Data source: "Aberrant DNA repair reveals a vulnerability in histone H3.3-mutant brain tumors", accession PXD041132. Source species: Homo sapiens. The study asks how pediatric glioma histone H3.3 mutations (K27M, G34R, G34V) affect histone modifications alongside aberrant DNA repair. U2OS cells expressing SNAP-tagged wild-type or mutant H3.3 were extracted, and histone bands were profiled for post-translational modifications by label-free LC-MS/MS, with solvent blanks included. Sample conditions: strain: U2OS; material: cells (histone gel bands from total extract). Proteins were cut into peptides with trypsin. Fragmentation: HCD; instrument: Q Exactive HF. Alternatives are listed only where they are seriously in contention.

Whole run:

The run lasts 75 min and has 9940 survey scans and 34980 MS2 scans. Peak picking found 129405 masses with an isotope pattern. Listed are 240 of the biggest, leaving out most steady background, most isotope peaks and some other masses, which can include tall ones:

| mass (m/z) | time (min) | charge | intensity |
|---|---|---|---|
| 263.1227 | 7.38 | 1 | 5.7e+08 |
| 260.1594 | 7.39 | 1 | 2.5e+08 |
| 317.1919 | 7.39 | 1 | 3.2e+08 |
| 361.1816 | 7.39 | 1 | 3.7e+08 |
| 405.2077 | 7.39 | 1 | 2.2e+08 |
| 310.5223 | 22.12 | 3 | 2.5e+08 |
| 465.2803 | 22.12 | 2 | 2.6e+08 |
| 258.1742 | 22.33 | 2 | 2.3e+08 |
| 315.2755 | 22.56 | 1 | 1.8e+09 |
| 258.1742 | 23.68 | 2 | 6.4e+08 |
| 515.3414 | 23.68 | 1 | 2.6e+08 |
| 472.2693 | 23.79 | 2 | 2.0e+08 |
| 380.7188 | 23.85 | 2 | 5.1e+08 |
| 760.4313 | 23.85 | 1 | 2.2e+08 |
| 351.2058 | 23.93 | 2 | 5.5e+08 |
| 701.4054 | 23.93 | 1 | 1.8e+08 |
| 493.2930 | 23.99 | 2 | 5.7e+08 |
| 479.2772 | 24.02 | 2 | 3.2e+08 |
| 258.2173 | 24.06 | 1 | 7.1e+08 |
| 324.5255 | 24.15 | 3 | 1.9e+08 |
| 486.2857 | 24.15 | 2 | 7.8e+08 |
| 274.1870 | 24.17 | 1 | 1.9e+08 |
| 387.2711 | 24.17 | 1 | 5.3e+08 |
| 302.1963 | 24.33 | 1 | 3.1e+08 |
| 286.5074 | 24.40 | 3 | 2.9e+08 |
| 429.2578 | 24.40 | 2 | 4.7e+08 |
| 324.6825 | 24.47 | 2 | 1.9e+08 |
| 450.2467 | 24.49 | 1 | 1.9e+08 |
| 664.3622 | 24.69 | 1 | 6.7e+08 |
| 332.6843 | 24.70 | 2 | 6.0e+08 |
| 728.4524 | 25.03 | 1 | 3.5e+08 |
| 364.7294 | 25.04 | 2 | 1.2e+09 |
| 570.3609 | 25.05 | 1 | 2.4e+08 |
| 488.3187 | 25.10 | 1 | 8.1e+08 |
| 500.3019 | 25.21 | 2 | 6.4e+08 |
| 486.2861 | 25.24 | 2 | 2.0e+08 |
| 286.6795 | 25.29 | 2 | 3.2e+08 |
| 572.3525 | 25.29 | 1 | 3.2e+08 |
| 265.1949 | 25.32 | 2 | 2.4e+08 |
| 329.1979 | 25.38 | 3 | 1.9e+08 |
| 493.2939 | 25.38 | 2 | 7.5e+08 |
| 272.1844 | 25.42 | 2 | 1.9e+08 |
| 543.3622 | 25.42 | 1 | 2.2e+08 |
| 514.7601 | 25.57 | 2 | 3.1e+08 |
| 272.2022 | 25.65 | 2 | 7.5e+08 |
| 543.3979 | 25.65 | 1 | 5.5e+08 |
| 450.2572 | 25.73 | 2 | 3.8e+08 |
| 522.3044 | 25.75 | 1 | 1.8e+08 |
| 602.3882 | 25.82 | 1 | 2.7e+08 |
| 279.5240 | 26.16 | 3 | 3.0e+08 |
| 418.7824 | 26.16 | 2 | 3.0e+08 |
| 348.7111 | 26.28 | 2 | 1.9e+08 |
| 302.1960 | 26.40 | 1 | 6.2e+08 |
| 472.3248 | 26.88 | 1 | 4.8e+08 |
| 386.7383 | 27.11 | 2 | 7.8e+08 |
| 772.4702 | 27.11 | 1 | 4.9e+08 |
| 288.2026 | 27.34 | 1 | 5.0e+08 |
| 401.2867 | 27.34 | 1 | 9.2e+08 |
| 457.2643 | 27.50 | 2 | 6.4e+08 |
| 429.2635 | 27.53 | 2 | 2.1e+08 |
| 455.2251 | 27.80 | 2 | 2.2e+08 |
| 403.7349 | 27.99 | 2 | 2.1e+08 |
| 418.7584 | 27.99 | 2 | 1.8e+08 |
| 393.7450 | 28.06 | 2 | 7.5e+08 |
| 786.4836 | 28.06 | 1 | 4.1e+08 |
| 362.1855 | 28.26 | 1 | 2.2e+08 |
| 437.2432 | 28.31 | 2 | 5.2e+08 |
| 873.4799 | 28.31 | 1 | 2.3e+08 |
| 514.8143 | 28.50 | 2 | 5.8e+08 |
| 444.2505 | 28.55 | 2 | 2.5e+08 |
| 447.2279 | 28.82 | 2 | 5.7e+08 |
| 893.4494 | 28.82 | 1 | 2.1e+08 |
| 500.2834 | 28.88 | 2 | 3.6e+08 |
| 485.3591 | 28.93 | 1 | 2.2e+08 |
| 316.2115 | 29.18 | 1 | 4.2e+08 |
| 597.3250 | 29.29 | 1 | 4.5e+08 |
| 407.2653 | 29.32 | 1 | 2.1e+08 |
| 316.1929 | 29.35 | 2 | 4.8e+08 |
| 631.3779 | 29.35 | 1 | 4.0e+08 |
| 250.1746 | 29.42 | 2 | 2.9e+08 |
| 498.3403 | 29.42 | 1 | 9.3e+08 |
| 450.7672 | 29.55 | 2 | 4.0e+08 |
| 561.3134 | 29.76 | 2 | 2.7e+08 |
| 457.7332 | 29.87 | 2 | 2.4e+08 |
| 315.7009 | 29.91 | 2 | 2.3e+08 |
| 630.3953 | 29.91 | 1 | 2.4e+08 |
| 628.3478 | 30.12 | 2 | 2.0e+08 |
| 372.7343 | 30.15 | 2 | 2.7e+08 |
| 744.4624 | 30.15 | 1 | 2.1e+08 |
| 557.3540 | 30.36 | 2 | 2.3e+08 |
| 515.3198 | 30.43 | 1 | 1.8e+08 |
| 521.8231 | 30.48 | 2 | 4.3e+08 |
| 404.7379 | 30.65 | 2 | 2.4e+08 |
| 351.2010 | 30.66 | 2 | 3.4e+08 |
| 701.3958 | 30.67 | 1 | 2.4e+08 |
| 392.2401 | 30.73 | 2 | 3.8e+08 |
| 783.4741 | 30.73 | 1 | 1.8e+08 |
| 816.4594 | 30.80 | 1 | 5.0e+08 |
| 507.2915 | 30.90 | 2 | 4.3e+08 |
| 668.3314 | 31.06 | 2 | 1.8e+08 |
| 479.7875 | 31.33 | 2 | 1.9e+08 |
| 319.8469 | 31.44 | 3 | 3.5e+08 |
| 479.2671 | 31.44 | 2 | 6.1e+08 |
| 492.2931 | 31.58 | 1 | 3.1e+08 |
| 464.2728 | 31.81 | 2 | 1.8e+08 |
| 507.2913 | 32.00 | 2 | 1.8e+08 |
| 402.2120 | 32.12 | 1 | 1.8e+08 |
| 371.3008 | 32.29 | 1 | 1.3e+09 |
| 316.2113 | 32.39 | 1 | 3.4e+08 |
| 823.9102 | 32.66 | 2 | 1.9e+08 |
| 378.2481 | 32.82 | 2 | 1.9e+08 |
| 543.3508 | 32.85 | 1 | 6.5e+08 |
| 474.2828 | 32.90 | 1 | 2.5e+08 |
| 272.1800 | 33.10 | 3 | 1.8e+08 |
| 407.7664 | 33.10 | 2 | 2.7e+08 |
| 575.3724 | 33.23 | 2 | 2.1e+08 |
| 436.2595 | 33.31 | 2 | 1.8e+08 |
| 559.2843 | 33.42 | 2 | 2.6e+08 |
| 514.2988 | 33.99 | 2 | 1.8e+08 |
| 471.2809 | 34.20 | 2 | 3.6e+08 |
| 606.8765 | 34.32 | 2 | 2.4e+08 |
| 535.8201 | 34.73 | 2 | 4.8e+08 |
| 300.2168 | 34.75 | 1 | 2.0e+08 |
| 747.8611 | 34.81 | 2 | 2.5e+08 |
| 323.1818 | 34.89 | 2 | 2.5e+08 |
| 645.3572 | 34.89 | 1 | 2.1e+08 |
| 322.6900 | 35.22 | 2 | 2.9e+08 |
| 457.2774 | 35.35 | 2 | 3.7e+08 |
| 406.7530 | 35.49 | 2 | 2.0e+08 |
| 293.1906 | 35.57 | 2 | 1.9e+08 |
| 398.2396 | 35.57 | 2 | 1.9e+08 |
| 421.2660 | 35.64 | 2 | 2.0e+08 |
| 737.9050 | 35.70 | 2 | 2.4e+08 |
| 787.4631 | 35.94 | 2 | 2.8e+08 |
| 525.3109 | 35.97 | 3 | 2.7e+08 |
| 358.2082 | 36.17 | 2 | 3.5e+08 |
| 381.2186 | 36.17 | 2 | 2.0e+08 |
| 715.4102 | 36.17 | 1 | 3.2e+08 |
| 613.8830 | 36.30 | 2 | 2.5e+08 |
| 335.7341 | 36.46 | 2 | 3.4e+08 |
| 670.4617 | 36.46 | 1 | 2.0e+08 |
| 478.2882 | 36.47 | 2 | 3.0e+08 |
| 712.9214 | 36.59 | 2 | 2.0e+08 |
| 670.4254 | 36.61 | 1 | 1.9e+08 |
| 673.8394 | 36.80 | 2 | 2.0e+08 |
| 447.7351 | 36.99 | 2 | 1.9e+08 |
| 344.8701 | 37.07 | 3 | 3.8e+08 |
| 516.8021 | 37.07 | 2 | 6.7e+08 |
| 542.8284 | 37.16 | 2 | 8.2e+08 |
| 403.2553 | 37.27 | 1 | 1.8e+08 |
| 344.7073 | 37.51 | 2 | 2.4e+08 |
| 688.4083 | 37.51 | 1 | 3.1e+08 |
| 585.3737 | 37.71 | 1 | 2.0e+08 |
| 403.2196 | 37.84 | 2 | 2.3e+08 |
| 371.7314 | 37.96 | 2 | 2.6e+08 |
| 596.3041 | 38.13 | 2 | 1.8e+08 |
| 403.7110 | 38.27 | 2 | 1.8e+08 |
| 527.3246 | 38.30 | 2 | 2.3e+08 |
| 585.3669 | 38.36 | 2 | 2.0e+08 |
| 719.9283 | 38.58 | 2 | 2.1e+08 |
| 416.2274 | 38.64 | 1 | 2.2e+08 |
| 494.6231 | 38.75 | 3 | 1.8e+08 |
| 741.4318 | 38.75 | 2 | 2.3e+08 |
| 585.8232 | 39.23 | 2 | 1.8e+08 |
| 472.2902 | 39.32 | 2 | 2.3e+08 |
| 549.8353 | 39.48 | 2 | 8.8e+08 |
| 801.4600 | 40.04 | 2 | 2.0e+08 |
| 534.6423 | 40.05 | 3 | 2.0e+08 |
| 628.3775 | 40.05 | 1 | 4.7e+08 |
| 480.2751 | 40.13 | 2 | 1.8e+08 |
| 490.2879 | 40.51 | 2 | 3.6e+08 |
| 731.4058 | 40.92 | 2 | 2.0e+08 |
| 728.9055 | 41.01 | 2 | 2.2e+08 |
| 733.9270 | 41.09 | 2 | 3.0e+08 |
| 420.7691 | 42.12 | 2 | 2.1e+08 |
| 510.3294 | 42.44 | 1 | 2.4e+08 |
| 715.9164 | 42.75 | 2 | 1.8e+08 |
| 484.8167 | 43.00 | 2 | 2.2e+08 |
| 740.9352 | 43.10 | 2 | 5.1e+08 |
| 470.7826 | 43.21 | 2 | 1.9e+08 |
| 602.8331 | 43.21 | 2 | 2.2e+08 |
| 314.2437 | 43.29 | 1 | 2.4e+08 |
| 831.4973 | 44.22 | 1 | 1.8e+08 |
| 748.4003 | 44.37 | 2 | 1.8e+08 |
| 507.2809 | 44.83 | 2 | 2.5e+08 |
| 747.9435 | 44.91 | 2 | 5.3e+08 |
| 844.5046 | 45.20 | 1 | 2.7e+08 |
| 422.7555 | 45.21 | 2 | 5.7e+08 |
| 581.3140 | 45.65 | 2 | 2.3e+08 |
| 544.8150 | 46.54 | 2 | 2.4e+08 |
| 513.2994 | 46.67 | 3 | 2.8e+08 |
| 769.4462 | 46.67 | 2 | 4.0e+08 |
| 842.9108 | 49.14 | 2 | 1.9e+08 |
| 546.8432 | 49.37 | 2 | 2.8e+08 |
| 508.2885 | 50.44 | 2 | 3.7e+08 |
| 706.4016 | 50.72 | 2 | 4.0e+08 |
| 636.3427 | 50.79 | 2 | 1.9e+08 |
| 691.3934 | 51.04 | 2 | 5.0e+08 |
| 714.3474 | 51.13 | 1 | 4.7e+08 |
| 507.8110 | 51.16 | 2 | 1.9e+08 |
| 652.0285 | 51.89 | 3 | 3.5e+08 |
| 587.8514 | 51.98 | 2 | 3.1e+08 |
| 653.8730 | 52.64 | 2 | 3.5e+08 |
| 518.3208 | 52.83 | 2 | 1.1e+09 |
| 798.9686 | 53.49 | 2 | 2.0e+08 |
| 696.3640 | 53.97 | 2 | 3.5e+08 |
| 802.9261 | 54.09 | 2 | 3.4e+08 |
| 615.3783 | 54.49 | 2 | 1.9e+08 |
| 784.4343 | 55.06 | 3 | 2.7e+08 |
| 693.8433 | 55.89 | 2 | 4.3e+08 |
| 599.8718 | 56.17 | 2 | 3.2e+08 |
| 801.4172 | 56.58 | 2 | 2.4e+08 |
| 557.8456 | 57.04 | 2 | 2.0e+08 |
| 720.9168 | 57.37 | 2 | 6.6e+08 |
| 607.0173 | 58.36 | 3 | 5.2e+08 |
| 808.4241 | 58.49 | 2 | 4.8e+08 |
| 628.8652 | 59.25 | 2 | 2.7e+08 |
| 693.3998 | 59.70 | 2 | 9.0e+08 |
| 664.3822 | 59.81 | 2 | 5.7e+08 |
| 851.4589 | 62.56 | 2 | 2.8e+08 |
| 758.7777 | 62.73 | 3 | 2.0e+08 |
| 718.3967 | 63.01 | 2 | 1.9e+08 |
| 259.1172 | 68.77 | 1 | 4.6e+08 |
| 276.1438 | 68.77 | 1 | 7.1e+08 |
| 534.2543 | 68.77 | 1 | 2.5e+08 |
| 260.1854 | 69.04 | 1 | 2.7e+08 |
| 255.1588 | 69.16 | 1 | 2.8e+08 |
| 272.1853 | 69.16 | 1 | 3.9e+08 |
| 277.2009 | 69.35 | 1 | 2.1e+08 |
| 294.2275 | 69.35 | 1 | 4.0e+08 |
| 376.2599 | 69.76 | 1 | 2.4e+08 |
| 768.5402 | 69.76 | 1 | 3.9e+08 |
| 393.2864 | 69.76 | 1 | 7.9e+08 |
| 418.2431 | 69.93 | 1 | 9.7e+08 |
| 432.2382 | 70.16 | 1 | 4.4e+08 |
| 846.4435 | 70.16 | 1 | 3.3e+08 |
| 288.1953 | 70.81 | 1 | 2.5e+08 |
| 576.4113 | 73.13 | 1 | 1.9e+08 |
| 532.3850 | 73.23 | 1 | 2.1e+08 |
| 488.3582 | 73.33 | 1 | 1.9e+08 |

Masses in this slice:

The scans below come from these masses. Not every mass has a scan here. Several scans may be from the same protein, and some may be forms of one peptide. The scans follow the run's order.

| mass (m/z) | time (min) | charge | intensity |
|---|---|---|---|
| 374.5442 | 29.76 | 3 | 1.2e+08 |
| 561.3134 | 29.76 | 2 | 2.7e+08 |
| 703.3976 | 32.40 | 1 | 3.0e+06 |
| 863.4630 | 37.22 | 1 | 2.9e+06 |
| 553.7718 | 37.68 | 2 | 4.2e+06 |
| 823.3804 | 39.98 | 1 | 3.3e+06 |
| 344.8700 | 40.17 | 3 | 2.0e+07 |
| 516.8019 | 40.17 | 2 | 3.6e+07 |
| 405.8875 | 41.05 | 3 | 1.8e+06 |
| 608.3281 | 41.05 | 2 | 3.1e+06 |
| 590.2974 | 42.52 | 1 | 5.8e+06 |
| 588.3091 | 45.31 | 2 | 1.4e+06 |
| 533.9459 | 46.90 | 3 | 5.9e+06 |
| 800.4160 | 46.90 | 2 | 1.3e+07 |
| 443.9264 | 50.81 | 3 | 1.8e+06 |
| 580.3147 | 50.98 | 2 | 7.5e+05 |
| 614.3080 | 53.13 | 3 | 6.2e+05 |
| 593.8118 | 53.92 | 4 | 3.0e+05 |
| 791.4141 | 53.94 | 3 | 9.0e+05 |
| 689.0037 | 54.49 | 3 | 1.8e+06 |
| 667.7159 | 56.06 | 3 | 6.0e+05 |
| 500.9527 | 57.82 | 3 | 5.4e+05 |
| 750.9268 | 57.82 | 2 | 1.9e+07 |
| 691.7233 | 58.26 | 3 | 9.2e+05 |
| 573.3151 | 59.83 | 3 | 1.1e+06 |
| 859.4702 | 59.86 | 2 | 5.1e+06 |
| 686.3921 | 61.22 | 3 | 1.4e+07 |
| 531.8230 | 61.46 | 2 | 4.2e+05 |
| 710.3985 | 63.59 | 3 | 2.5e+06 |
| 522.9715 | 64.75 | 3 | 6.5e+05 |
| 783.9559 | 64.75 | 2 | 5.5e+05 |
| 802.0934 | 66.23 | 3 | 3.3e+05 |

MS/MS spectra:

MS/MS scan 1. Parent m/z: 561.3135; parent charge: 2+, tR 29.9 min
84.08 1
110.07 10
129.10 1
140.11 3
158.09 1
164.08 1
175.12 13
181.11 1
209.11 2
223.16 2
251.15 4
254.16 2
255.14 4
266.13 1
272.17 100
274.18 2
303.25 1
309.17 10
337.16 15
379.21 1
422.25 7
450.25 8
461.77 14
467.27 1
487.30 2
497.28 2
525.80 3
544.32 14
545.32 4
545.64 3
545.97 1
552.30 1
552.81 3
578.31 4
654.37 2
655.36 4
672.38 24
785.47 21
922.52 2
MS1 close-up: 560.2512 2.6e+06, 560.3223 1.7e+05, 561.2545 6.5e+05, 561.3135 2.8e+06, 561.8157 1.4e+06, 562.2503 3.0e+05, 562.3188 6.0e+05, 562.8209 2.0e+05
Peptide: AGAHLQGGAK[Propionyl]R
Estimated probability: 85%
From: Glyceraldehyde-3-phosphate dehydrogenase (GAPDH, P04406)
Ions assigned: 110.07 -> immonium H, 158.09 -> y1-NH3, 175.12 -> y1, 181.11 -> int. AH-CO, 209.11 -> int. AH, 223.16 -> int. HL-CO, 251.15 -> int. HL, 266.13 -> int. GAH, 309.17 -> a4, 337.16 -> b4, 379.21 -> int. HLQ, 422.25 -> a5, 450.25 -> b5, 461.77 -> y8++, 487.30 -> y4, 497.28 -> y9++, 525.80 -> y10++, 544.32 -> y5, 552.81 -> parent-NH3++, 578.31 -> b6, 655.36 -> y6-NH3, 672.38 -> y6, 785.47 -> y7, 922.52 -> y8

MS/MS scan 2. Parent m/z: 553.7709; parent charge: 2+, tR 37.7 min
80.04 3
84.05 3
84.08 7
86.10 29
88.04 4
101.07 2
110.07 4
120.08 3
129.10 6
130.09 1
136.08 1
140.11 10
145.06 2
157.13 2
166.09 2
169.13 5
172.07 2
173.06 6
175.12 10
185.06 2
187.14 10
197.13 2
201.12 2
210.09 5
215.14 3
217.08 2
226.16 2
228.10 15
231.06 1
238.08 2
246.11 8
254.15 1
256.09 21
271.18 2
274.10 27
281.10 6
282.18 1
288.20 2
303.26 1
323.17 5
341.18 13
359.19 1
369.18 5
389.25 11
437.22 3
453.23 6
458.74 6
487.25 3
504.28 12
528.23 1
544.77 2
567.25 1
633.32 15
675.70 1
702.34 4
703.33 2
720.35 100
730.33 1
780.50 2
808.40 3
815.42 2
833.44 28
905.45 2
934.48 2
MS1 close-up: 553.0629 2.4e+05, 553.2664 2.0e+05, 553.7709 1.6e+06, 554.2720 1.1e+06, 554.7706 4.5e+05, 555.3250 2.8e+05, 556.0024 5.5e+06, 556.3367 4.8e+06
Peptide: DGTISEDTIR
Estimated probability: 99%
From: Tumor susceptibility gene 101 protein (TSG101, Q99816)
Ions assigned: 84.05 -> immonium E-H2O, 86.10 -> immonium L/I, 88.04 -> a1, 145.06 -> a2, 173.06 -> b2, 175.12 -> y1, 187.14 -> int. TI-CO, 197.13 -> int. TI-H2O, 201.12 -> int. IS, 215.14 -> int. TI, 217.08 -> int. SE, 246.11 -> a3, 256.09 -> b3-H2O, 271.18 -> y2-NH3, 274.10 -> b3, 288.20 -> y2, 359.19 -> int. GTIS, 369.18 -> b4-H2O, 389.25 -> y3, 458.74 -> y8-H2O++, 487.25 -> y4-NH3, 504.28 -> y4, 544.77 -> parent-H2O++, 633.32 -> y5, 702.34 -> y6-H2O, 703.33 -> y6-NH3, 720.35 -> y6, 815.42 -> y7-H2O, 833.44 -> y7, 934.48 -> y8

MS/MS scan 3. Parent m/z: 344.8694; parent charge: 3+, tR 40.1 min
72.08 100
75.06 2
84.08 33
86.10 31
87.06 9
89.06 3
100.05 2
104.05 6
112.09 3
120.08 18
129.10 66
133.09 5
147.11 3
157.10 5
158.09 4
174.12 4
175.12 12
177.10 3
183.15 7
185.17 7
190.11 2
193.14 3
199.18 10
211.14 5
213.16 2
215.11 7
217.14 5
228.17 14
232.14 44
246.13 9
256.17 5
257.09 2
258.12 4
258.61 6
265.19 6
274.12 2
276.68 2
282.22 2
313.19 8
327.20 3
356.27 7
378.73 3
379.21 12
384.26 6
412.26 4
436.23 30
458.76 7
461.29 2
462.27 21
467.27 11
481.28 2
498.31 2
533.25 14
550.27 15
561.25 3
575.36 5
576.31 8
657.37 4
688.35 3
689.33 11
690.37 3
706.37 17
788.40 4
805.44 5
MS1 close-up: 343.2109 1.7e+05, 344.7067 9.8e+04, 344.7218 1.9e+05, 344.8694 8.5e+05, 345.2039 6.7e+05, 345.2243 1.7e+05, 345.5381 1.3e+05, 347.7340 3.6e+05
Peptide: VKVGVNGFGR
Estimated probability: 99%
From: Glyceraldehyde-3-phosphate dehydrogenase (GAPDH, P04406)
Ions assigned: 72.08 -> immonium V, 84.08 -> immonium K-NH3, 87.06 -> immonium N, 112.09 -> immonium R-NH3, 120.08 -> immonium F, 129.10 -> int. VG-CO, 157.10 -> int. VG, 158.09 -> y1-NH3, 175.12 -> y1, 190.11 -> y3++, 211.14 -> b2-NH3, 215.11 -> y2-NH3, 228.17 -> b2, 232.14 -> y2, 256.17 -> int. VGV, 356.27 -> a4, 379.21 -> y3, 384.26 -> b4, 436.23 -> y4, 458.76 -> y9-NH3++, 467.27 -> y9++, 533.25 -> y5-NH3, 550.27 -> y5, 706.37 -> y7, 788.40 -> y8-NH3, 805.44 -> y8

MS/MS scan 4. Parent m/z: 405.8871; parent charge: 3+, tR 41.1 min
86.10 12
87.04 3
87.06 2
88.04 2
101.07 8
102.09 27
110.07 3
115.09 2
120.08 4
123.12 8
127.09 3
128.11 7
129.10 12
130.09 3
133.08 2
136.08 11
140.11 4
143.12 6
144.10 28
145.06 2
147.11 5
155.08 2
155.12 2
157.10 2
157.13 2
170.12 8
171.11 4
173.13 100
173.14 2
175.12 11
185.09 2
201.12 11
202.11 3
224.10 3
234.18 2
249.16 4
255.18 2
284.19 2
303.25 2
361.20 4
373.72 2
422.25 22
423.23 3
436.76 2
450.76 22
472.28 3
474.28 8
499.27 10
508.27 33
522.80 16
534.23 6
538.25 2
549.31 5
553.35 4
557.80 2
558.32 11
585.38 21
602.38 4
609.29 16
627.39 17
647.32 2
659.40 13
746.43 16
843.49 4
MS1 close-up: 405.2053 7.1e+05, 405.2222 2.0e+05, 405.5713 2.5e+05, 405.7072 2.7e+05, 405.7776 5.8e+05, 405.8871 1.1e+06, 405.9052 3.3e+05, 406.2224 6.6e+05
Peptide: TVDGPSGKLWR
Estimated probability: 99%
From: Glyceraldehyde-3-phosphate dehydrogenase (GAPDH, P04406)
Ions assigned: 86.10 -> immonium L/I, 88.04 -> immonium D, 127.09 -> int. GP-CO, 145.06 -> int. SG, 155.08 -> int. GP, 157.10 -> int. PS-CO, 173.13 -> a2, 175.12 -> y1, 185.09 -> int. PS, 201.12 -> b2, 361.20 -> y2, 373.72 -> y6++, 422.25 -> y7++, 450.76 -> y8++, 474.28 -> y3, 499.27 -> y9-H2O++, 508.27 -> y9++, 557.80 -> y10++, 602.38 -> y4, 659.40 -> y5, 746.43 -> y6, 843.49 -> y7

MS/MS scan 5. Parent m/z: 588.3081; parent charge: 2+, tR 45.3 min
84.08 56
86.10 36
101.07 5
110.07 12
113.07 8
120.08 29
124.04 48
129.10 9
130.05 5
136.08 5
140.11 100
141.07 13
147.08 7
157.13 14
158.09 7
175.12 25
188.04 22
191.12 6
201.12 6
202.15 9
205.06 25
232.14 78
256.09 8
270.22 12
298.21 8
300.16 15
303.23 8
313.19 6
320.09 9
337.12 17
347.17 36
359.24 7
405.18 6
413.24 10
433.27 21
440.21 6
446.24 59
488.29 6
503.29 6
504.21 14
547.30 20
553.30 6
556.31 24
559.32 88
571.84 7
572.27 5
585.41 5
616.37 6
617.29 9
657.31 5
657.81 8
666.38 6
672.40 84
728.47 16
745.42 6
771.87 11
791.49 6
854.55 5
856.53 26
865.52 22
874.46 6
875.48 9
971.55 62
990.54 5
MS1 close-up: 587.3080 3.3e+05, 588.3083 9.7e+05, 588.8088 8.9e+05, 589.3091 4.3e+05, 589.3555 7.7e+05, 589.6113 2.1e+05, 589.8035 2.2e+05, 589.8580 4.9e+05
Peptide: GM[Oxidation]DK[Propionyl]LIVDGR
Estimated probability: 90%
From: T-complex protein 1 subunit eta (CCT7, Q99832)
Ions assigned: 86.10 -> immonium L/I, 141.07 -> b2-CH4SO, 158.09 -> y1-NH3, 175.12 -> y1, 205.06 -> b2, 232.14 -> y2, 256.09 -> b3-CH4SO, 270.22 -> int. K[Propionyl]L-CO, 298.21 -> int. K[Propionyl]L, 300.16 -> int. DK[Propionyl], 320.09 -> b3, 347.17 -> y3, 413.24 -> int. DK[Propionyl]L, 440.21 -> b4-CH4SO, 446.24 -> y4, 504.21 -> b4, 553.30 -> b5-CH4SO, 556.31 -> parent-CH4SO++, 559.32 -> y5, 666.38 -> b6-CH4SO, 672.40 -> y6, 856.53 -> y7, 971.55 -> y8

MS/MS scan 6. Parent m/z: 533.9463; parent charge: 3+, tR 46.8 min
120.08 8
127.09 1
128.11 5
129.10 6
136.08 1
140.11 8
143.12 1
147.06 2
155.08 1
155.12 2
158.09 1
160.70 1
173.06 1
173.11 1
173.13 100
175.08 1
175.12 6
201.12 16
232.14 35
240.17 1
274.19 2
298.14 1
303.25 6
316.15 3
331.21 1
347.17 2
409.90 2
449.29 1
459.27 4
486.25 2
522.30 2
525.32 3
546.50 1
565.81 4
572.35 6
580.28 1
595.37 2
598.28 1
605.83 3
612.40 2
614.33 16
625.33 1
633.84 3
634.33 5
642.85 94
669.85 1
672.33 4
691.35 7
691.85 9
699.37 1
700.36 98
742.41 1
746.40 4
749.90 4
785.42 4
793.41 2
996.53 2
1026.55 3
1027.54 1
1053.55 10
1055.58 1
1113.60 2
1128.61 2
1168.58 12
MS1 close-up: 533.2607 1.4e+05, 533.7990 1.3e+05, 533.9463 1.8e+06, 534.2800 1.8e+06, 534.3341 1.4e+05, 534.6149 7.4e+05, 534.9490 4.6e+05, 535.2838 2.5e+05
Relative to scan 4, this peptide measures about 384.18 Da heavier. Shared peaks include that scan's b2 and y1. Shifted by that mass, divided by the ion's charge: that scan's y6++ to 565.81 (y9++ here), y7++ to 614.33 (y10++ here), y8++ to 642.85 (y11++ here), y9++ to 700.36 (y12++ here), y10++ to 749.90 (y13++ here).
Peptide: TVDGPSGK[Propionyl]LWRDGR
Estimated probability: 90%
From: Glyceraldehyde-3-phosphate dehydrogenase (GAPDH, P04406)
Ions assigned: 127.09 -> int. GP-CO, 155.08 -> int. GP, 158.09 -> y1-NH3, 173.06 -> int. DG, 173.13 -> a2, 175.12 -> y1, 201.12 -> b2, 232.14 -> y2, 298.14 -> b3-H2O, 316.15 -> b3, 347.17 -> y3, 486.25 -> y4-NH3, 522.30 -> y8++, 565.81 -> y9++, 605.83 -> y10-NH3++, 614.33 -> y10++, 633.84 -> y11-H2O++, 634.33 -> y11-NH3++, 642.85 -> y11++, 672.33 -> y5-NH3, 691.35 -> y12-H2O++, 691.85 -> y12-NH3++, 700.36 -> y12++, 749.90 -> y13++, 785.42 -> y6-NH3, 1026.55 -> y8-NH3

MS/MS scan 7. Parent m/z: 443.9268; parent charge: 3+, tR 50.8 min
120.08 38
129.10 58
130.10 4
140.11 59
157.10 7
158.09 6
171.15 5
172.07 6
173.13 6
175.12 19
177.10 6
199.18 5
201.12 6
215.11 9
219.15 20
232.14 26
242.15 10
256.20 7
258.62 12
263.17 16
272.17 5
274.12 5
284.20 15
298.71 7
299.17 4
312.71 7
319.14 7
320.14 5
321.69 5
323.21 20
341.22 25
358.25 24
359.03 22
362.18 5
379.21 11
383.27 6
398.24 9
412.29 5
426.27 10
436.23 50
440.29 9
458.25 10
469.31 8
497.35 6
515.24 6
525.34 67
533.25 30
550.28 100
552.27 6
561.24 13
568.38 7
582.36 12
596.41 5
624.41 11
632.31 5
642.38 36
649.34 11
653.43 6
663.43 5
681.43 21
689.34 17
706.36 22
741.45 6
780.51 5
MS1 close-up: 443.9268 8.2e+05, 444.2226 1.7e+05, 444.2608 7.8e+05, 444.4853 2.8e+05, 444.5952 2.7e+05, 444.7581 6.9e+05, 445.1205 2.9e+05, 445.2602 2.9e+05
Peptide: GK[Propionyl]VK[Propionyl]VGVNGFGR
Estimated probability: 40%
From: Glyceraldehyde-3-phosphate dehydrogenase (GAPDH, P04406), if the peptide is right
Ions assigned: 120.08 -> immonium F, 129.10 -> int. VG-CO, 157.10 -> int. VG, 158.09 -> y1-NH3, 172.07 -> int. NG, 175.12 -> y1, 215.11 -> y2-NH3, 232.14 -> y2, 242.15 -> b2, 256.20 -> int. K[Propionyl]V-CO, 263.17 -> b4++, 284.20 -> int. K[Propionyl]V, 312.71 -> b5++, 319.14 -> int. NGF, 323.21 -> b3-H2O, 341.22 -> b3, 362.18 -> y3-NH3, 379.21 -> y3, 383.27 -> int. VK[Propionyl]V, 436.23 -> y4, 440.29 -> int. VK[Propionyl]VG, 497.35 -> a4, 525.34 -> b4, 533.25 -> y5-NH3, 550.28 -> y5, 596.41 -> a5, 624.41 -> b5, 649.34 -> y6, 653.43 -> a6, 663.43 -> b6-H2O, 681.43 -> b6, 689.34 -> y7-NH3, 706.36 -> y7, 780.51 -> b7

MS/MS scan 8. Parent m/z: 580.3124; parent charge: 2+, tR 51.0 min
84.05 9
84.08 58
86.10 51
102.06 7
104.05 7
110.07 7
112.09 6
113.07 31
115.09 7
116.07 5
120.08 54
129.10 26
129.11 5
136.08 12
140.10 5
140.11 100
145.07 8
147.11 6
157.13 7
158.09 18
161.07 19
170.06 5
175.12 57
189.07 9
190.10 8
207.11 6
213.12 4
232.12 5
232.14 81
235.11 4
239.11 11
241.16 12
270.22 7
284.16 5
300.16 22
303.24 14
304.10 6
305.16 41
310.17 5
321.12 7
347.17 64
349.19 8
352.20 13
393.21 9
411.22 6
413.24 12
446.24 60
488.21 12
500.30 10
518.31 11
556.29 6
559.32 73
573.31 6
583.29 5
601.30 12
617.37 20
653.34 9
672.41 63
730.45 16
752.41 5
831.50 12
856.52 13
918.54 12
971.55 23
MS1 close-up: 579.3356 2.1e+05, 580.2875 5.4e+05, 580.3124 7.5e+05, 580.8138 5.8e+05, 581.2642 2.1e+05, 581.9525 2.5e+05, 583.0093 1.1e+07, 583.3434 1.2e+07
Compared with scan 5, the neutral mass is about 15.99 Da lighter. The peaks in common include that scan's y1, y2, y3, y4, y5, y6, y7 and y8. Shifted by that mass: scan 5's b2 to 189.07, b3 to 304.10, b4 to 488.21.
Peptide: GMDK[Propionyl]LIVDGR
Estimated probability: 90%
From: T-complex protein 1 subunit eta (CCT7, Q99832)
Ions assigned: 86.10 -> immonium L/I, 104.05 -> immonium M, 112.09 -> immonium R-NH3, 129.11 -> immonium R, 158.09 -> y1-NH3, 161.07 -> a2, 175.12 -> y1, 189.07 -> b2, 232.14 -> y2, 300.16 -> int. DK[Propionyl], 304.10 -> b3, 347.17 -> y3, 413.24 -> int. DK[Propionyl]L, 446.24 -> y4, 488.21 -> b4, 559.32 -> y5, 573.31 -> a5, 583.29 -> b5-H2O, 601.30 -> b5, 672.41 -> y6, 856.52 -> y7, 971.55 -> y8

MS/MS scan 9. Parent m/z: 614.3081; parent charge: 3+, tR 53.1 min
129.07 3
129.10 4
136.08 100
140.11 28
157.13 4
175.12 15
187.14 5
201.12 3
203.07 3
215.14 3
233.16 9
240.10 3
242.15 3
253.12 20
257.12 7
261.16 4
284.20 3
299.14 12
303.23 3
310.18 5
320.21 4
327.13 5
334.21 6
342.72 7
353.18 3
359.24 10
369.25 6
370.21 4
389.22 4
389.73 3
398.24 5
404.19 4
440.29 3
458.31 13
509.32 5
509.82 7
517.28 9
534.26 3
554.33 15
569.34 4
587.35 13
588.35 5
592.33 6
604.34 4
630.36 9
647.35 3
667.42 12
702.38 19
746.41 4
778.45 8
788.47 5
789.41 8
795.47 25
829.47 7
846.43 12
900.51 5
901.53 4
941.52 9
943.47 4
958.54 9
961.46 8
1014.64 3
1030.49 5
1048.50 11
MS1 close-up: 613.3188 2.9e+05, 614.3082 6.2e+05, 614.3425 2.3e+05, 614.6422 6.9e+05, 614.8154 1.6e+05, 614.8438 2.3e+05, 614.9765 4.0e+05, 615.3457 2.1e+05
Peptide: LFQQIYSDGSDEVK[Propionyl]R
Estimated probability: 90%
From: Protein SGT1 homolog (SUGT1, Q9Y2Z0)
Ions assigned: 136.08 -> immonium Y, 175.12 -> y1, 203.07 -> int. SD, 233.16 -> a2, 242.15 -> int. QI, 257.12 -> int. QQ, 261.16 -> b2, 284.20 -> int. VK[Propionyl], 359.24 -> y2, 370.21 -> int. QQI, 389.22 -> b3, 404.19 -> int. FQQ, 458.31 -> y3, 517.28 -> b4, 569.34 -> y4-H2O, 587.35 -> y4, 630.36 -> b5, 702.38 -> y5, 789.41 -> y6, 846.43 -> y7, 961.46 -> y8, 1030.49 -> y9-H2O, 1048.50 -> y9

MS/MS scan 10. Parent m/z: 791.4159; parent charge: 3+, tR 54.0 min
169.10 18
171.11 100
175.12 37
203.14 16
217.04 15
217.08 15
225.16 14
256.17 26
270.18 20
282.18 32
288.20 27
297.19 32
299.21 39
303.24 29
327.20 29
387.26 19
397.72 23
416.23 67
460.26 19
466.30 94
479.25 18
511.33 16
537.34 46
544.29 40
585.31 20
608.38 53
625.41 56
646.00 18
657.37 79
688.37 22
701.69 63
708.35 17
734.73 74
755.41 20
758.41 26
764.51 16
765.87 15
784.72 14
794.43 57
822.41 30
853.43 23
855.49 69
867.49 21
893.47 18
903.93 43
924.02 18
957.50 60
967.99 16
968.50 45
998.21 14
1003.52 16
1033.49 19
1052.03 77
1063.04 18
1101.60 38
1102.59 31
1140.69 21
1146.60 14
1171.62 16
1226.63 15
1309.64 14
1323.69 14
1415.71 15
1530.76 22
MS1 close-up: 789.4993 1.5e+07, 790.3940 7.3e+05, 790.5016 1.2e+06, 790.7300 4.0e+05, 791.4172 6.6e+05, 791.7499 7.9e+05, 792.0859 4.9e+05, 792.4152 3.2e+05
Peptide: AVVPAKYLDEDTIYHLQPSGR
Estimated probability: 99%
From: S-adenosylmethionine synthase isoform type-2 (MAT2A, P31153)
Ions assigned: 171.11 -> b2, 175.12 -> y1, 270.18 -> b3, 297.19 -> int. PAK, 397.72 -> y7++, 416.23 -> y4, 460.26 -> int. PAKY, 479.25 -> y8++, 544.29 -> y5, 657.37 -> y6, 688.37 -> int. PAKYLD, 701.69 -> y18+++, 708.35 -> y12++, 765.87 -> y13++, 794.43 -> y7, 822.41 -> y14++, 903.93 -> y15++, 957.50 -> y8, 967.99 -> y16++, 1003.52 -> y17++, 1052.03 -> y18++, 1171.62 -> y10, 1415.71 -> y12

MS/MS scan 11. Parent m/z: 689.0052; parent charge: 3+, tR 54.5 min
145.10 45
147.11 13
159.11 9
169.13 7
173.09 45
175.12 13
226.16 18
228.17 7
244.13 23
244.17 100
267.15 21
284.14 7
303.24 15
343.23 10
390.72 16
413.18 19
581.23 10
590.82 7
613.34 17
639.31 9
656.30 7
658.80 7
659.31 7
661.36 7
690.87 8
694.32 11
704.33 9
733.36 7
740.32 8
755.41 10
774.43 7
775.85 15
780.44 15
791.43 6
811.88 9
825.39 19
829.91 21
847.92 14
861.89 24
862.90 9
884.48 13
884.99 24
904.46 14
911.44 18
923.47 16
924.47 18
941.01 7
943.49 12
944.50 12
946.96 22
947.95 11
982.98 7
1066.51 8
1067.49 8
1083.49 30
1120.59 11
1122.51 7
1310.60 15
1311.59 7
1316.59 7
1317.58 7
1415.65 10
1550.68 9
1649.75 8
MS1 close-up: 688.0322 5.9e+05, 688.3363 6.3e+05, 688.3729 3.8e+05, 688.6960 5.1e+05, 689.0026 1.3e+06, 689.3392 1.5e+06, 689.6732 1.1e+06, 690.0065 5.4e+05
Peptide: TAAYGHFGRDSFPWEVPK
Estimated probability: 90%
From: S-adenosylmethionine synthase isoform type-2 (MAT2A, P31153)
Ions assigned: 145.10 -> a2, 147.11 -> y1, 173.09 -> b2, 226.16 -> y2-H2O, 244.13 -> b3, 244.17 -> y2, 343.23 -> y3, 413.18 -> int. PWE, 704.33 -> b13++, 755.41 -> y6, 829.91 -> y14++, 861.89 -> b15++, 884.48 -> y7-H2O, 946.96 -> y16++, 1310.60 -> b12

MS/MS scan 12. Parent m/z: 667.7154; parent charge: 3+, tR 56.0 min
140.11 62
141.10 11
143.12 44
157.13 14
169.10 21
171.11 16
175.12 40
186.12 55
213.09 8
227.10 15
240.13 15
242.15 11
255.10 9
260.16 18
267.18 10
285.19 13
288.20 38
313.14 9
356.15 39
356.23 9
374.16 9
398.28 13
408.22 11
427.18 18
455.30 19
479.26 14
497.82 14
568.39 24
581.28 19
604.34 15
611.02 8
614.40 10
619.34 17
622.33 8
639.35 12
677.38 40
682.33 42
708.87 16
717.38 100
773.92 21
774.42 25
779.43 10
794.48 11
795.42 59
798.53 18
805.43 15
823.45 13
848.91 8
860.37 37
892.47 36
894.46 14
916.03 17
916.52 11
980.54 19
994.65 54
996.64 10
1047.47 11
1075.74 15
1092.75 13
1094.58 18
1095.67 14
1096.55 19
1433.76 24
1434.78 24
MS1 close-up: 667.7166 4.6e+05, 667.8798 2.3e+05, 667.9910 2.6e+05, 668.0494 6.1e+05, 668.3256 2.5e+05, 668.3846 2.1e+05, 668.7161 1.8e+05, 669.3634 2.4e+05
Peptide: AVGKVIPELNGKLTGMAFR
Estimated probability: 99%
From: Glyceraldehyde-3-phosphate dehydrogenase (GAPDH, P04406)
Ions assigned: 143.12 -> a2, 171.11 -> b2, 175.12 -> y1, 285.19 -> int. VGK, 356.23 -> b4, 398.28 -> int. GKVI, 455.30 -> b5, 568.39 -> b6, 581.28 -> y5, 604.34 -> y11++, 611.02 -> y17+++, 639.35 -> int. PELNGK, 682.33 -> y6, 708.87 -> y13-NH3++, 717.38 -> y13++, 773.92 -> y14++, 774.42 -> y14++ isotope, 794.48 -> b8, 795.42 -> y7, 823.45 -> y15++, 916.03 -> y17++, 980.54 -> y9, 1094.58 -> y10, 1433.76 -> y13

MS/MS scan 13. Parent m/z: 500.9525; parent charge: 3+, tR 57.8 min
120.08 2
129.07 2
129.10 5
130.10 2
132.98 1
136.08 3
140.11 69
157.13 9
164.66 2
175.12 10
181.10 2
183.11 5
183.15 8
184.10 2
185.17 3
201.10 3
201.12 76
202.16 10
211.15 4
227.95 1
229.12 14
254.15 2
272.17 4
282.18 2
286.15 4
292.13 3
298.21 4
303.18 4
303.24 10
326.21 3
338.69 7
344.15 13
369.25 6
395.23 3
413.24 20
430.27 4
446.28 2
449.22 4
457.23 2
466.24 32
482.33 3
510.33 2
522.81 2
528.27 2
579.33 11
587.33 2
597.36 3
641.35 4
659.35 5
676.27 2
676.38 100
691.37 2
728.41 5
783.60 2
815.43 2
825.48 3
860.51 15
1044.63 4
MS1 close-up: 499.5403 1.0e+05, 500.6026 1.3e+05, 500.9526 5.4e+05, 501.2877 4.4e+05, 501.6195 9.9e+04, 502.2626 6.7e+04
Peptide: DLDLK[Propionyl]K[Propionyl]PIYQR
Estimated probability: 90%
From: S-adenosylmethionine synthase isoform type-2 (MAT2A, P31153)
Ions assigned: 136.08 -> immonium Y, 175.12 -> y1, 183.15 -> int. PI-CO, 201.12 -> a2, 211.15 -> int. PI, 229.12 -> b2, 282.18 -> int. K[Propionyl]P, 286.15 -> y2-NH3, 292.13 -> int. YQ, 298.21 -> int. LK[Propionyl], 303.18 -> y2, 338.69 -> y5++, 344.15 -> b3, 369.25 -> int. K[Propionyl]K[Propionyl], 413.24 -> b6++, 449.22 -> y3-NH3, 457.23 -> b4, 466.24 -> y3, 522.81 -> y7++, 579.33 -> y4, 597.36 -> int. DLK[Propionyl]K[Propionyl], 641.35 -> b5, 659.35 -> y5-NH3, 676.38 -> y5, 860.51 -> y6, 1044.63 -> y7

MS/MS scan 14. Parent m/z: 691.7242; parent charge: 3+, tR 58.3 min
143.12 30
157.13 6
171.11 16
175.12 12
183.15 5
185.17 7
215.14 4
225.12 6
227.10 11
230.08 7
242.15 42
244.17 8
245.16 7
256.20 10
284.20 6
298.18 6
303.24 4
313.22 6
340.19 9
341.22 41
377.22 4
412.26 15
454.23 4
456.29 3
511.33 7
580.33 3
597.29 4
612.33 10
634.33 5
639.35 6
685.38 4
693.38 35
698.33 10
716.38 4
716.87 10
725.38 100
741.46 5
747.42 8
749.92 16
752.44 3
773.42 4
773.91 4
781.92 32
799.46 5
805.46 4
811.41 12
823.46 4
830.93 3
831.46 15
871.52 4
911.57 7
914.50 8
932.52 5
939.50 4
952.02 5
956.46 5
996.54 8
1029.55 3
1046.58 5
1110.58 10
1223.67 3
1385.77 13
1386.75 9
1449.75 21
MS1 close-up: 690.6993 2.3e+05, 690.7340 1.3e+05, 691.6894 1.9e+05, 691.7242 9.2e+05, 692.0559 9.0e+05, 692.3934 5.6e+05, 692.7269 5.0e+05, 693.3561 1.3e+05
Relative to scan 12, this peptide measures about 72.03 Da heavier. The peaks in common include scan 12's b2 and y1. Shifted by that mass, divided by the ion's charge: that scan's y17++ to 952.02.
Peptide: AVGK[Propionyl]VIPELNGKLTGM[Oxidation]AFR
Estimated probability: 90%
From: Glyceraldehyde-3-phosphate dehydrogenase (GAPDH, P04406)
Ions assigned: 143.12 -> a2, 171.11 -> b2, 175.12 -> y1, 215.14 -> int. LT, 227.10 -> int. PE, 242.15 -> int. GK[Propionyl], 256.20 -> int. K[Propionyl]V-CO, 284.20 -> int. K[Propionyl]V, 340.19 -> int. IPE, 341.22 -> int. VGK[Propionyl], 412.26 -> b4, 454.23 -> int. PELN, 511.33 -> b5, 580.33 -> y11-CH4SO++, 597.29 -> y5, 612.33 -> y11++, 634.33 -> y6-CH4SO, 639.35 -> int. PELNGK, 693.38 -> y13-CH4SO++, 698.33 -> y6, 716.38 -> y13-H2O++, 716.87 -> y13-NH3++, 725.38 -> y13++, 747.42 -> y7-CH4SO, 749.92 -> y14-CH4SO++, 773.42 -> y14-NH3++, 781.92 -> y14++, 799.46 -> y15-CH4SO++, 811.41 -> y7, 831.46 -> y15++, 914.50 -> y16-H2O++, 939.50 -> y8, 952.02 -> y17++, 996.54 -> y9, 1110.58 -> y10, 1223.67 -> y11, 1449.75 -> y13

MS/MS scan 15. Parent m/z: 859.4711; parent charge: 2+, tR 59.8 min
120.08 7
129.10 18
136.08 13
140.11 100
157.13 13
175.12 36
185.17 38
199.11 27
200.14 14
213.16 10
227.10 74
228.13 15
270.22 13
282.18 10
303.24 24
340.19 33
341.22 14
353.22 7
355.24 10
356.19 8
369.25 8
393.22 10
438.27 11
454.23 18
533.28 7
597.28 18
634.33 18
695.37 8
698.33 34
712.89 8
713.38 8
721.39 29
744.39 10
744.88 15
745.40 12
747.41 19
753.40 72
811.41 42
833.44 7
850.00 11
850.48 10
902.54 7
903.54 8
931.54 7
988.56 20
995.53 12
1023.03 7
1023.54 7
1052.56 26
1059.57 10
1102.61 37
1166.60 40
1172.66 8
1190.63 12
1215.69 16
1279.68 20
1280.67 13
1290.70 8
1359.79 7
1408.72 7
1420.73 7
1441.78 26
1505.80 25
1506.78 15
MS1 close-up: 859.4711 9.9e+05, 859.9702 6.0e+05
Relative to scan 14, this peptide measures about 355.22 Da lighter. The peaks in common include that scan's y1, y5, y6 and y7.
Peptide: VIPELNGK[Propionyl]LTGM[Oxidation]AFR
Estimated probability: 90%
From: Glyceraldehyde-3-phosphate dehydrogenase (GAPDH, P04406)
Ions assigned: 120.08 -> immonium F, 175.12 -> y1, 185.17 -> a2, 213.16 -> b2, 340.19 -> int. IPE, 355.24 -> int. GK[Propionyl]L, 356.19 -> int. NGK[Propionyl], 393.22 -> y3, 533.28 -> y5-CH4SO, 597.28 -> y5, 634.33 -> y6-CH4SO, 695.37 -> int. PELNGK[Propionyl], 698.33 -> y6, 721.39 -> y13-CH4SO++, 744.39 -> y13-H2O++, 744.88 -> y13-NH3++, 753.40 -> y13++, 811.41 -> y7, 931.54 -> y8-CH4SO, 988.56 -> y9-CH4SO, 995.53 -> y8, 1052.56 -> y9, 1102.61 -> y10-CH4SO, 1166.60 -> y10, 1215.69 -> y11-CH4SO, 1279.68 -> y11, 1408.72 -> y12, 1441.78 -> y13-CH4SO, 1505.80 -> y13

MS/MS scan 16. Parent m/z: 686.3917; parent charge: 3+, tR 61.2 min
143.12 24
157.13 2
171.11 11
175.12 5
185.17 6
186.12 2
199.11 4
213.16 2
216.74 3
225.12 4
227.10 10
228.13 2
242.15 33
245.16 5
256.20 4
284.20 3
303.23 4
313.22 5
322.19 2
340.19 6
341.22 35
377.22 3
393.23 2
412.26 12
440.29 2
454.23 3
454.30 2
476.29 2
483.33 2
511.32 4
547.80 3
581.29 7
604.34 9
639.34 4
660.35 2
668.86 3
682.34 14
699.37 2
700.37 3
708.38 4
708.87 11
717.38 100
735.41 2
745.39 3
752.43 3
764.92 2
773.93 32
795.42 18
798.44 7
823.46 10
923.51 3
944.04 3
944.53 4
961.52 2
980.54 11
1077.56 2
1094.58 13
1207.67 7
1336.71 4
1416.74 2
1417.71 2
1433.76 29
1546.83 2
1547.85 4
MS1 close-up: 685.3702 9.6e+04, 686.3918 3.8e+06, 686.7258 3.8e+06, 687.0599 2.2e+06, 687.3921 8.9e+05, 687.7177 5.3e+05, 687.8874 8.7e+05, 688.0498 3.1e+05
Compared with scan 14, the neutral mass is about 16.00 Da lighter. Shared peaks include scan 14's b2, b4, b5 and y1. Moved by the same mass: that scan's y5 to 581.29, y6 to 682.34, y7 to 795.42, y8 to 923.51, y9 to 980.54.
Peptide: AVGK[Propionyl]VIPELNGKLTGMAFR
Estimated probability: 90%
From: Glyceraldehyde-3-phosphate dehydrogenase (GAPDH, P04406)
Ions assigned: 143.12 -> a2, 171.11 -> b2, 175.12 -> y1, 185.17 -> int. VI-CO, 186.12 -> int. GK, 199.11 -> int. PE-CO, 213.16 -> int. VI, 227.10 -> int. PE, 228.13 -> b3, 242.15 -> int. GK[Propionyl], 256.20 -> int. K[Propionyl]V-CO, 284.20 -> int. K[Propionyl]V, 322.19 -> y2, 340.19 -> int. IPE, 341.22 -> int. VGK[Propionyl], 393.23 -> y3, 412.26 -> b4, 440.29 -> int. VGK[Propionyl]V, 454.23 -> int. PELN, 454.30 -> int. GK[Propionyl]VI, 483.33 -> a5, 511.32 -> b5, 547.80 -> y10++, 581.29 -> y5, 604.34 -> y11++, 639.34 -> int. PELNGK, 660.35 -> y12-NH3++, 668.86 -> y12++, 682.34 -> y6, 708.38 -> y13-H2O++, 708.87 -> y13-NH3++, 717.38 -> y13++, 764.92 -> y14-H2O++, 773.93 -> y14++, 795.42 -> y7, 823.46 -> y15++, 923.51 -> y8, 944.04 -> y17++, 944.53 -> y17++ isotope, 980.54 -> y9, 1077.56 -> y10-NH3, 1094.58 -> y10, 1207.67 -> y11, 1336.71 -> y12, 1416.74 -> y13-NH3, 1433.76 -> y13, 1546.83 -> y14

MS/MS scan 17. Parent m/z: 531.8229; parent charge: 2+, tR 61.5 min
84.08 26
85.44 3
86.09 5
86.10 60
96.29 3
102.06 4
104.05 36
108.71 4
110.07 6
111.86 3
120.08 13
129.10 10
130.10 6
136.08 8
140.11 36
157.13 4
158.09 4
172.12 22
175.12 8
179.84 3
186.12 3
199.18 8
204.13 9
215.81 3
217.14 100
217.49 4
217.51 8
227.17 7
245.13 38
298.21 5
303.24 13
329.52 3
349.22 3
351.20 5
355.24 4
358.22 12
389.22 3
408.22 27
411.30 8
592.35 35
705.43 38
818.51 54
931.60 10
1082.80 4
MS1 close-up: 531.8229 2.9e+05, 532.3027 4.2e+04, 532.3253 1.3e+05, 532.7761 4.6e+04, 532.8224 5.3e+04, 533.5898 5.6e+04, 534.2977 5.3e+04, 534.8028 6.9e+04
Peptide: MLLLK[Propionyl]GFGK
Estimated probability: 90%
From: Pyridoxine-5'-phosphate oxidase (PNPO, Q9NVS9)
Ions assigned: 84.08 -> immonium K-NH3, 86.10 -> immonium L/I, 104.05 -> immonium M, 120.08 -> immonium F, 129.10 -> y1-H2O, 186.12 -> y2-H2O, 199.18 -> int. LL-CO, 204.13 -> y2, 217.14 -> a2, 227.17 -> int. LL, 245.13 -> b2, 298.21 -> int. LK[Propionyl], 351.20 -> y3, 355.24 -> int. LK[Propionyl]G, 358.22 -> b3, 389.22 -> int. K[Propionyl]GF, 408.22 -> y4, 411.30 -> int. LLK[Propionyl], 592.35 -> y5, 705.43 -> y6, 818.51 -> y7, 931.60 -> y8

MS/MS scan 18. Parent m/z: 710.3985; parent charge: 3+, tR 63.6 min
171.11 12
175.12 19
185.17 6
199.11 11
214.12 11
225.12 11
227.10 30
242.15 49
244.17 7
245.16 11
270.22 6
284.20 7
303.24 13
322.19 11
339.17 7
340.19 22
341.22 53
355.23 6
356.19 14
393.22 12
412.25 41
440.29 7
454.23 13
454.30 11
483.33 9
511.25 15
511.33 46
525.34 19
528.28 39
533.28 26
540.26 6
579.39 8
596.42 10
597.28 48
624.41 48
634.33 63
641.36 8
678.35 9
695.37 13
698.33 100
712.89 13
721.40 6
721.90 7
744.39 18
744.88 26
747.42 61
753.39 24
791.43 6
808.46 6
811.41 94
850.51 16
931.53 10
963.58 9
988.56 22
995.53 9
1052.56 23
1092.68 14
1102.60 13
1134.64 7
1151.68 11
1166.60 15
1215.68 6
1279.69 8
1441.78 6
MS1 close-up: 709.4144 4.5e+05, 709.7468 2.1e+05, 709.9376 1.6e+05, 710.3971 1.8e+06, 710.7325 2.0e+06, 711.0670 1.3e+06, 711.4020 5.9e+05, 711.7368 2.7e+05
Against scan 14, the neutral mass is about 56.02 Da heavier. Shared peaks include scan 14's b2, b4, b5, y1, y5, y6 and y7. Moved by the same mass, divided by the ion's charge: that scan's y8 to 995.53, y9 to 1052.56, y10 to 1166.60, y11 to 1279.69, y13++ to 753.39.
Peptide: AVGK[Propionyl]VIPELNGK[Propionyl]LTGM[Oxidation]AFR
Estimated probability: 90%
From: Glyceraldehyde-3-phosphate dehydrogenase (GAPDH, P04406)
Ions assigned: 171.11 -> b2, 175.12 -> y1, 199.11 -> int. PE-CO, 227.10 -> int. PE, 242.15 -> int. GK[Propionyl], 284.20 -> int. K[Propionyl]V, 322.19 -> y2, 340.19 -> int. IPE, 341.22 -> int. VGK[Propionyl], 355.23 -> int. GK[Propionyl]L, 356.19 -> int. NGK[Propionyl], 393.22 -> y3, 412.25 -> b4, 440.29 -> int. VGK[Propionyl]V, 454.23 -> int. PELN, 454.30 -> int. GK[Propionyl]VI, 483.33 -> a5, 511.25 -> int. PELNG, 511.33 -> b5, 533.28 -> y5-CH4SO, 540.26 -> y4, 597.28 -> y5, 624.41 -> b6, 634.33 -> y6-CH4SO, 695.37 -> int. PELNGK[Propionyl], 698.33 -> y6, 721.40 -> y13-CH4SO++, 721.90 -> y13-CH4SO++ isotope, 744.39 -> y13-H2O++, 744.88 -> y13-NH3++, 747.42 -> y7-CH4SO, 753.39 -> y13++, 811.41 -> y7, 850.51 -> b8, 931.53 -> y8-CH4SO, 963.58 -> b9, 988.56 -> y9-CH4SO, 995.53 -> y8, 1052.56 -> y9, 1102.60 -> y10-CH4SO, 1134.64 -> b11, 1166.60 -> y10, 1215.68 -> y11-CH4SO, 1279.69 -> y11, 1441.78 -> y13-CH4SO

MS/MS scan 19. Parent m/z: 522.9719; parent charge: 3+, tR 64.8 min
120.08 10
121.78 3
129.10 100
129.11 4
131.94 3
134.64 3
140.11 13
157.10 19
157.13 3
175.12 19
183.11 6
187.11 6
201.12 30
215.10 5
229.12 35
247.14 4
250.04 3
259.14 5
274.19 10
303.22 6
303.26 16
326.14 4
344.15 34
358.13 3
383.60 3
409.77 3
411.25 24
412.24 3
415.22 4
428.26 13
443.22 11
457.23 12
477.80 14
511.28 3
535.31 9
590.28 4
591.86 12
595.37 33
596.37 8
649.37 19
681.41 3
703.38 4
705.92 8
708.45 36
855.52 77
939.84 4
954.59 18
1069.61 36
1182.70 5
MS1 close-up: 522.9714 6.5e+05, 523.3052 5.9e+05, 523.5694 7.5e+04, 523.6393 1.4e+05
Peptide: GVIDLDVFLK[Propionyl]HVR
Estimated probability: 90%
From: Tumor susceptibility gene 101 protein (TSG101, Q99816)
Ions assigned: 120.08 -> immonium F, 129.10 -> a2, 129.11 -> immonium R, 157.10 -> b2, 175.12 -> y1, 187.11 -> int. DV-CO, 201.12 -> int. ID-CO, 215.10 -> int. DV, 229.12 -> int. ID, 247.14 -> int. VF, 274.19 -> y2, 344.15 -> int. DLD, 411.25 -> y3, 428.26 -> y6++, 443.22 -> int. DLDV, 457.23 -> int. IDLD, 477.80 -> y7++, 535.31 -> y8++, 591.86 -> y9++, 595.37 -> y4, 649.37 -> y10++, 705.92 -> y11++, 708.45 -> y5, 855.52 -> y6, 954.59 -> y7, 1069.61 -> y8, 1182.70 -> y9

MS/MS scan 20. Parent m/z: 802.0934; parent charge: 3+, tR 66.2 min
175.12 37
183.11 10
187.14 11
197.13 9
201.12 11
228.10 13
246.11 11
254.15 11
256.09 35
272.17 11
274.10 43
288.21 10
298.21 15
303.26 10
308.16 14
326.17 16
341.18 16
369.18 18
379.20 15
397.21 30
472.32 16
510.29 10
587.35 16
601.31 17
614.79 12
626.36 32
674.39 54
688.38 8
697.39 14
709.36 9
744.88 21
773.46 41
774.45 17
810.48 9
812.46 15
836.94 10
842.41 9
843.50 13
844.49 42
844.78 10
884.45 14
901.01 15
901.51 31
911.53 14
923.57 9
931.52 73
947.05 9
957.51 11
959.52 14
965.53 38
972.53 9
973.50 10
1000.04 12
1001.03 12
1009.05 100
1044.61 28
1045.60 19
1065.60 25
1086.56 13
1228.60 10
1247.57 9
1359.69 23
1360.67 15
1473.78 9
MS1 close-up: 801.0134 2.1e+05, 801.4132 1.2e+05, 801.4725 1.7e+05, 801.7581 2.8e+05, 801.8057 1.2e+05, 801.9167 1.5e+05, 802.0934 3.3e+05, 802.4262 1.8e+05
Peptide: DGTISEDTIRASLISAVSDK[Propionyl]LR selected as M+1
Estimated probability: 90%
From: Tumor susceptibility gene 101 protein (TSG101, Q99816)
Ions assigned: 175.12 -> y1, 183.11 -> int. IS-H2O, 201.12 -> int. IS, 246.11 -> a3, 256.09 -> b3-H2O, 274.10 -> b3, 288.21 -> y2, 298.21 -> int. K[Propionyl]L, 369.18 -> b4-H2O, 472.32 -> y3, 587.35 -> y4, 614.79 -> b12-H2O++, 674.39 -> y5, 773.46 -> y6, 843.50 -> y15++, 844.49 -> y7, 901.01 -> y16++, 901.51 -> y16++ isotope, 931.52 -> y8, 965.53 -> y17++, 1000.04 -> y18-H2O++, 1009.05 -> y18++, 1044.61 -> y9, 1065.60 -> y19++, 1228.60 -> b12-H2O, 1359.69 -> b13

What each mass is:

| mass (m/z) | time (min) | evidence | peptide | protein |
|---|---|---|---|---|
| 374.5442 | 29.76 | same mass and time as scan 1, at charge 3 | AGAHLQGGAK[Propionyl]R | GAPDH |
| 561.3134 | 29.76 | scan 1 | AGAHLQGGAK[Propionyl]R | GAPDH |
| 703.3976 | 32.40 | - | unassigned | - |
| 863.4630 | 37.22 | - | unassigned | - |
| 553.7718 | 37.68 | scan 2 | DGTISEDTIR | TSG101 |
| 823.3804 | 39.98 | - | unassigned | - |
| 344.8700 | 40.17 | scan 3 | VKVGVNGFGR | GAPDH |
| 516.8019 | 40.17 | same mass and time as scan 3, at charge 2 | VKVGVNGFGR | GAPDH |
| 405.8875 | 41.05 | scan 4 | TVDGPSGKLWR | GAPDH |
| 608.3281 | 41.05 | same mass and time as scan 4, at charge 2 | TVDGPSGKLWR | GAPDH |
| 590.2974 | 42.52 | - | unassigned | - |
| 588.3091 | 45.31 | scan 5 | GM[Oxidation]DK[Propionyl]LIVDGR | CCT7 |
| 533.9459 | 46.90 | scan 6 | TVDGPSGK[Propionyl]LWRDGR | GAPDH |
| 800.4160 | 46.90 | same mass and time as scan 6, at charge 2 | TVDGPSGK[Propionyl]LWRDGR | GAPDH |
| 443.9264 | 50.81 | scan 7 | GK[Propionyl]VK[Propionyl]VGVNGFGR (only a guess) | GAPDH, if the peptide is right |
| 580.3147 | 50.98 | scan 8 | GMDK[Propionyl]LIVDGR | CCT7 |
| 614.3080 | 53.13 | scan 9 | LFQQIYSDGSDEVK[Propionyl]R | SUGT1 |
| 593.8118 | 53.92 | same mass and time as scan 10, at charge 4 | AVVPAKYLDEDTIYHLQPSGR | MAT2A |
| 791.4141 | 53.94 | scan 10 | AVVPAKYLDEDTIYHLQPSGR | MAT2A |
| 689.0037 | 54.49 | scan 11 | TAAYGHFGRDSFPWEVPK | MAT2A |
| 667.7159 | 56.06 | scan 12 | AVGKVIPELNGKLTGMAFR | GAPDH |
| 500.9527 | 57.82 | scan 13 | DLDLK[Propionyl]K[Propionyl]PIYQR | MAT2A |
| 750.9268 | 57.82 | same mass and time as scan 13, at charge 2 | DLDLK[Propionyl]K[Propionyl]PIYQR | MAT2A |
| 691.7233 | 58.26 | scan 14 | AVGK[Propionyl]VIPELNGKLTGM[Oxidation]AFR | GAPDH |
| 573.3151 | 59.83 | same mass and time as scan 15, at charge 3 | VIPELNGK[Propionyl]LTGM[Oxidation]AFR | GAPDH |
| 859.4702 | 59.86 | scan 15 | VIPELNGK[Propionyl]LTGM[Oxidation]AFR | GAPDH |
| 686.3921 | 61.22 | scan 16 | AVGK[Propionyl]VIPELNGKLTGMAFR | GAPDH |
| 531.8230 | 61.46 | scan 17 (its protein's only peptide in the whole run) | MLLLK[Propionyl]GFGK | PNPO (rests on one peptide) |
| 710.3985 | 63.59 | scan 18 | AVGK[Propionyl]VIPELNGK[Propionyl]LTGM[Oxidation]AFR | GAPDH |
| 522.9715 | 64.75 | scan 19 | GVIDLDVFLK[Propionyl]HVR | TSG101 |
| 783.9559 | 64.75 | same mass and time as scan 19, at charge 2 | GVIDLDVFLK[Propionyl]HVR | TSG101 |
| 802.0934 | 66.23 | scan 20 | DGTISEDTIRASLISAVSDK[Propionyl]LR selected as M+1 | TSG101 |

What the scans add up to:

- Scans 1, 3, 4, 6, 12, 14, 15, 16 and 18: 6 peptides of Glyceraldehyde-3-phosphate dehydrogenase (GAPDH, P04406). These scans cover residues 4-13, 108-118, 187-200 and 216-234 of its 335 residues. Scan 7 may belong here too.
- Scans 2, 19 and 20: 3 peptides of Tumor susceptibility gene 101 protein (TSG101, Q99816). These scans cover residues 218-239 and 352-364 of its 390 residues.
- Scans 10, 11 and 13: 3 peptides of S-adenosylmethionine synthase isoform type-2 (MAT2A, P31153). These scans cover residues 229-249 and 363-391 of its 395 residues.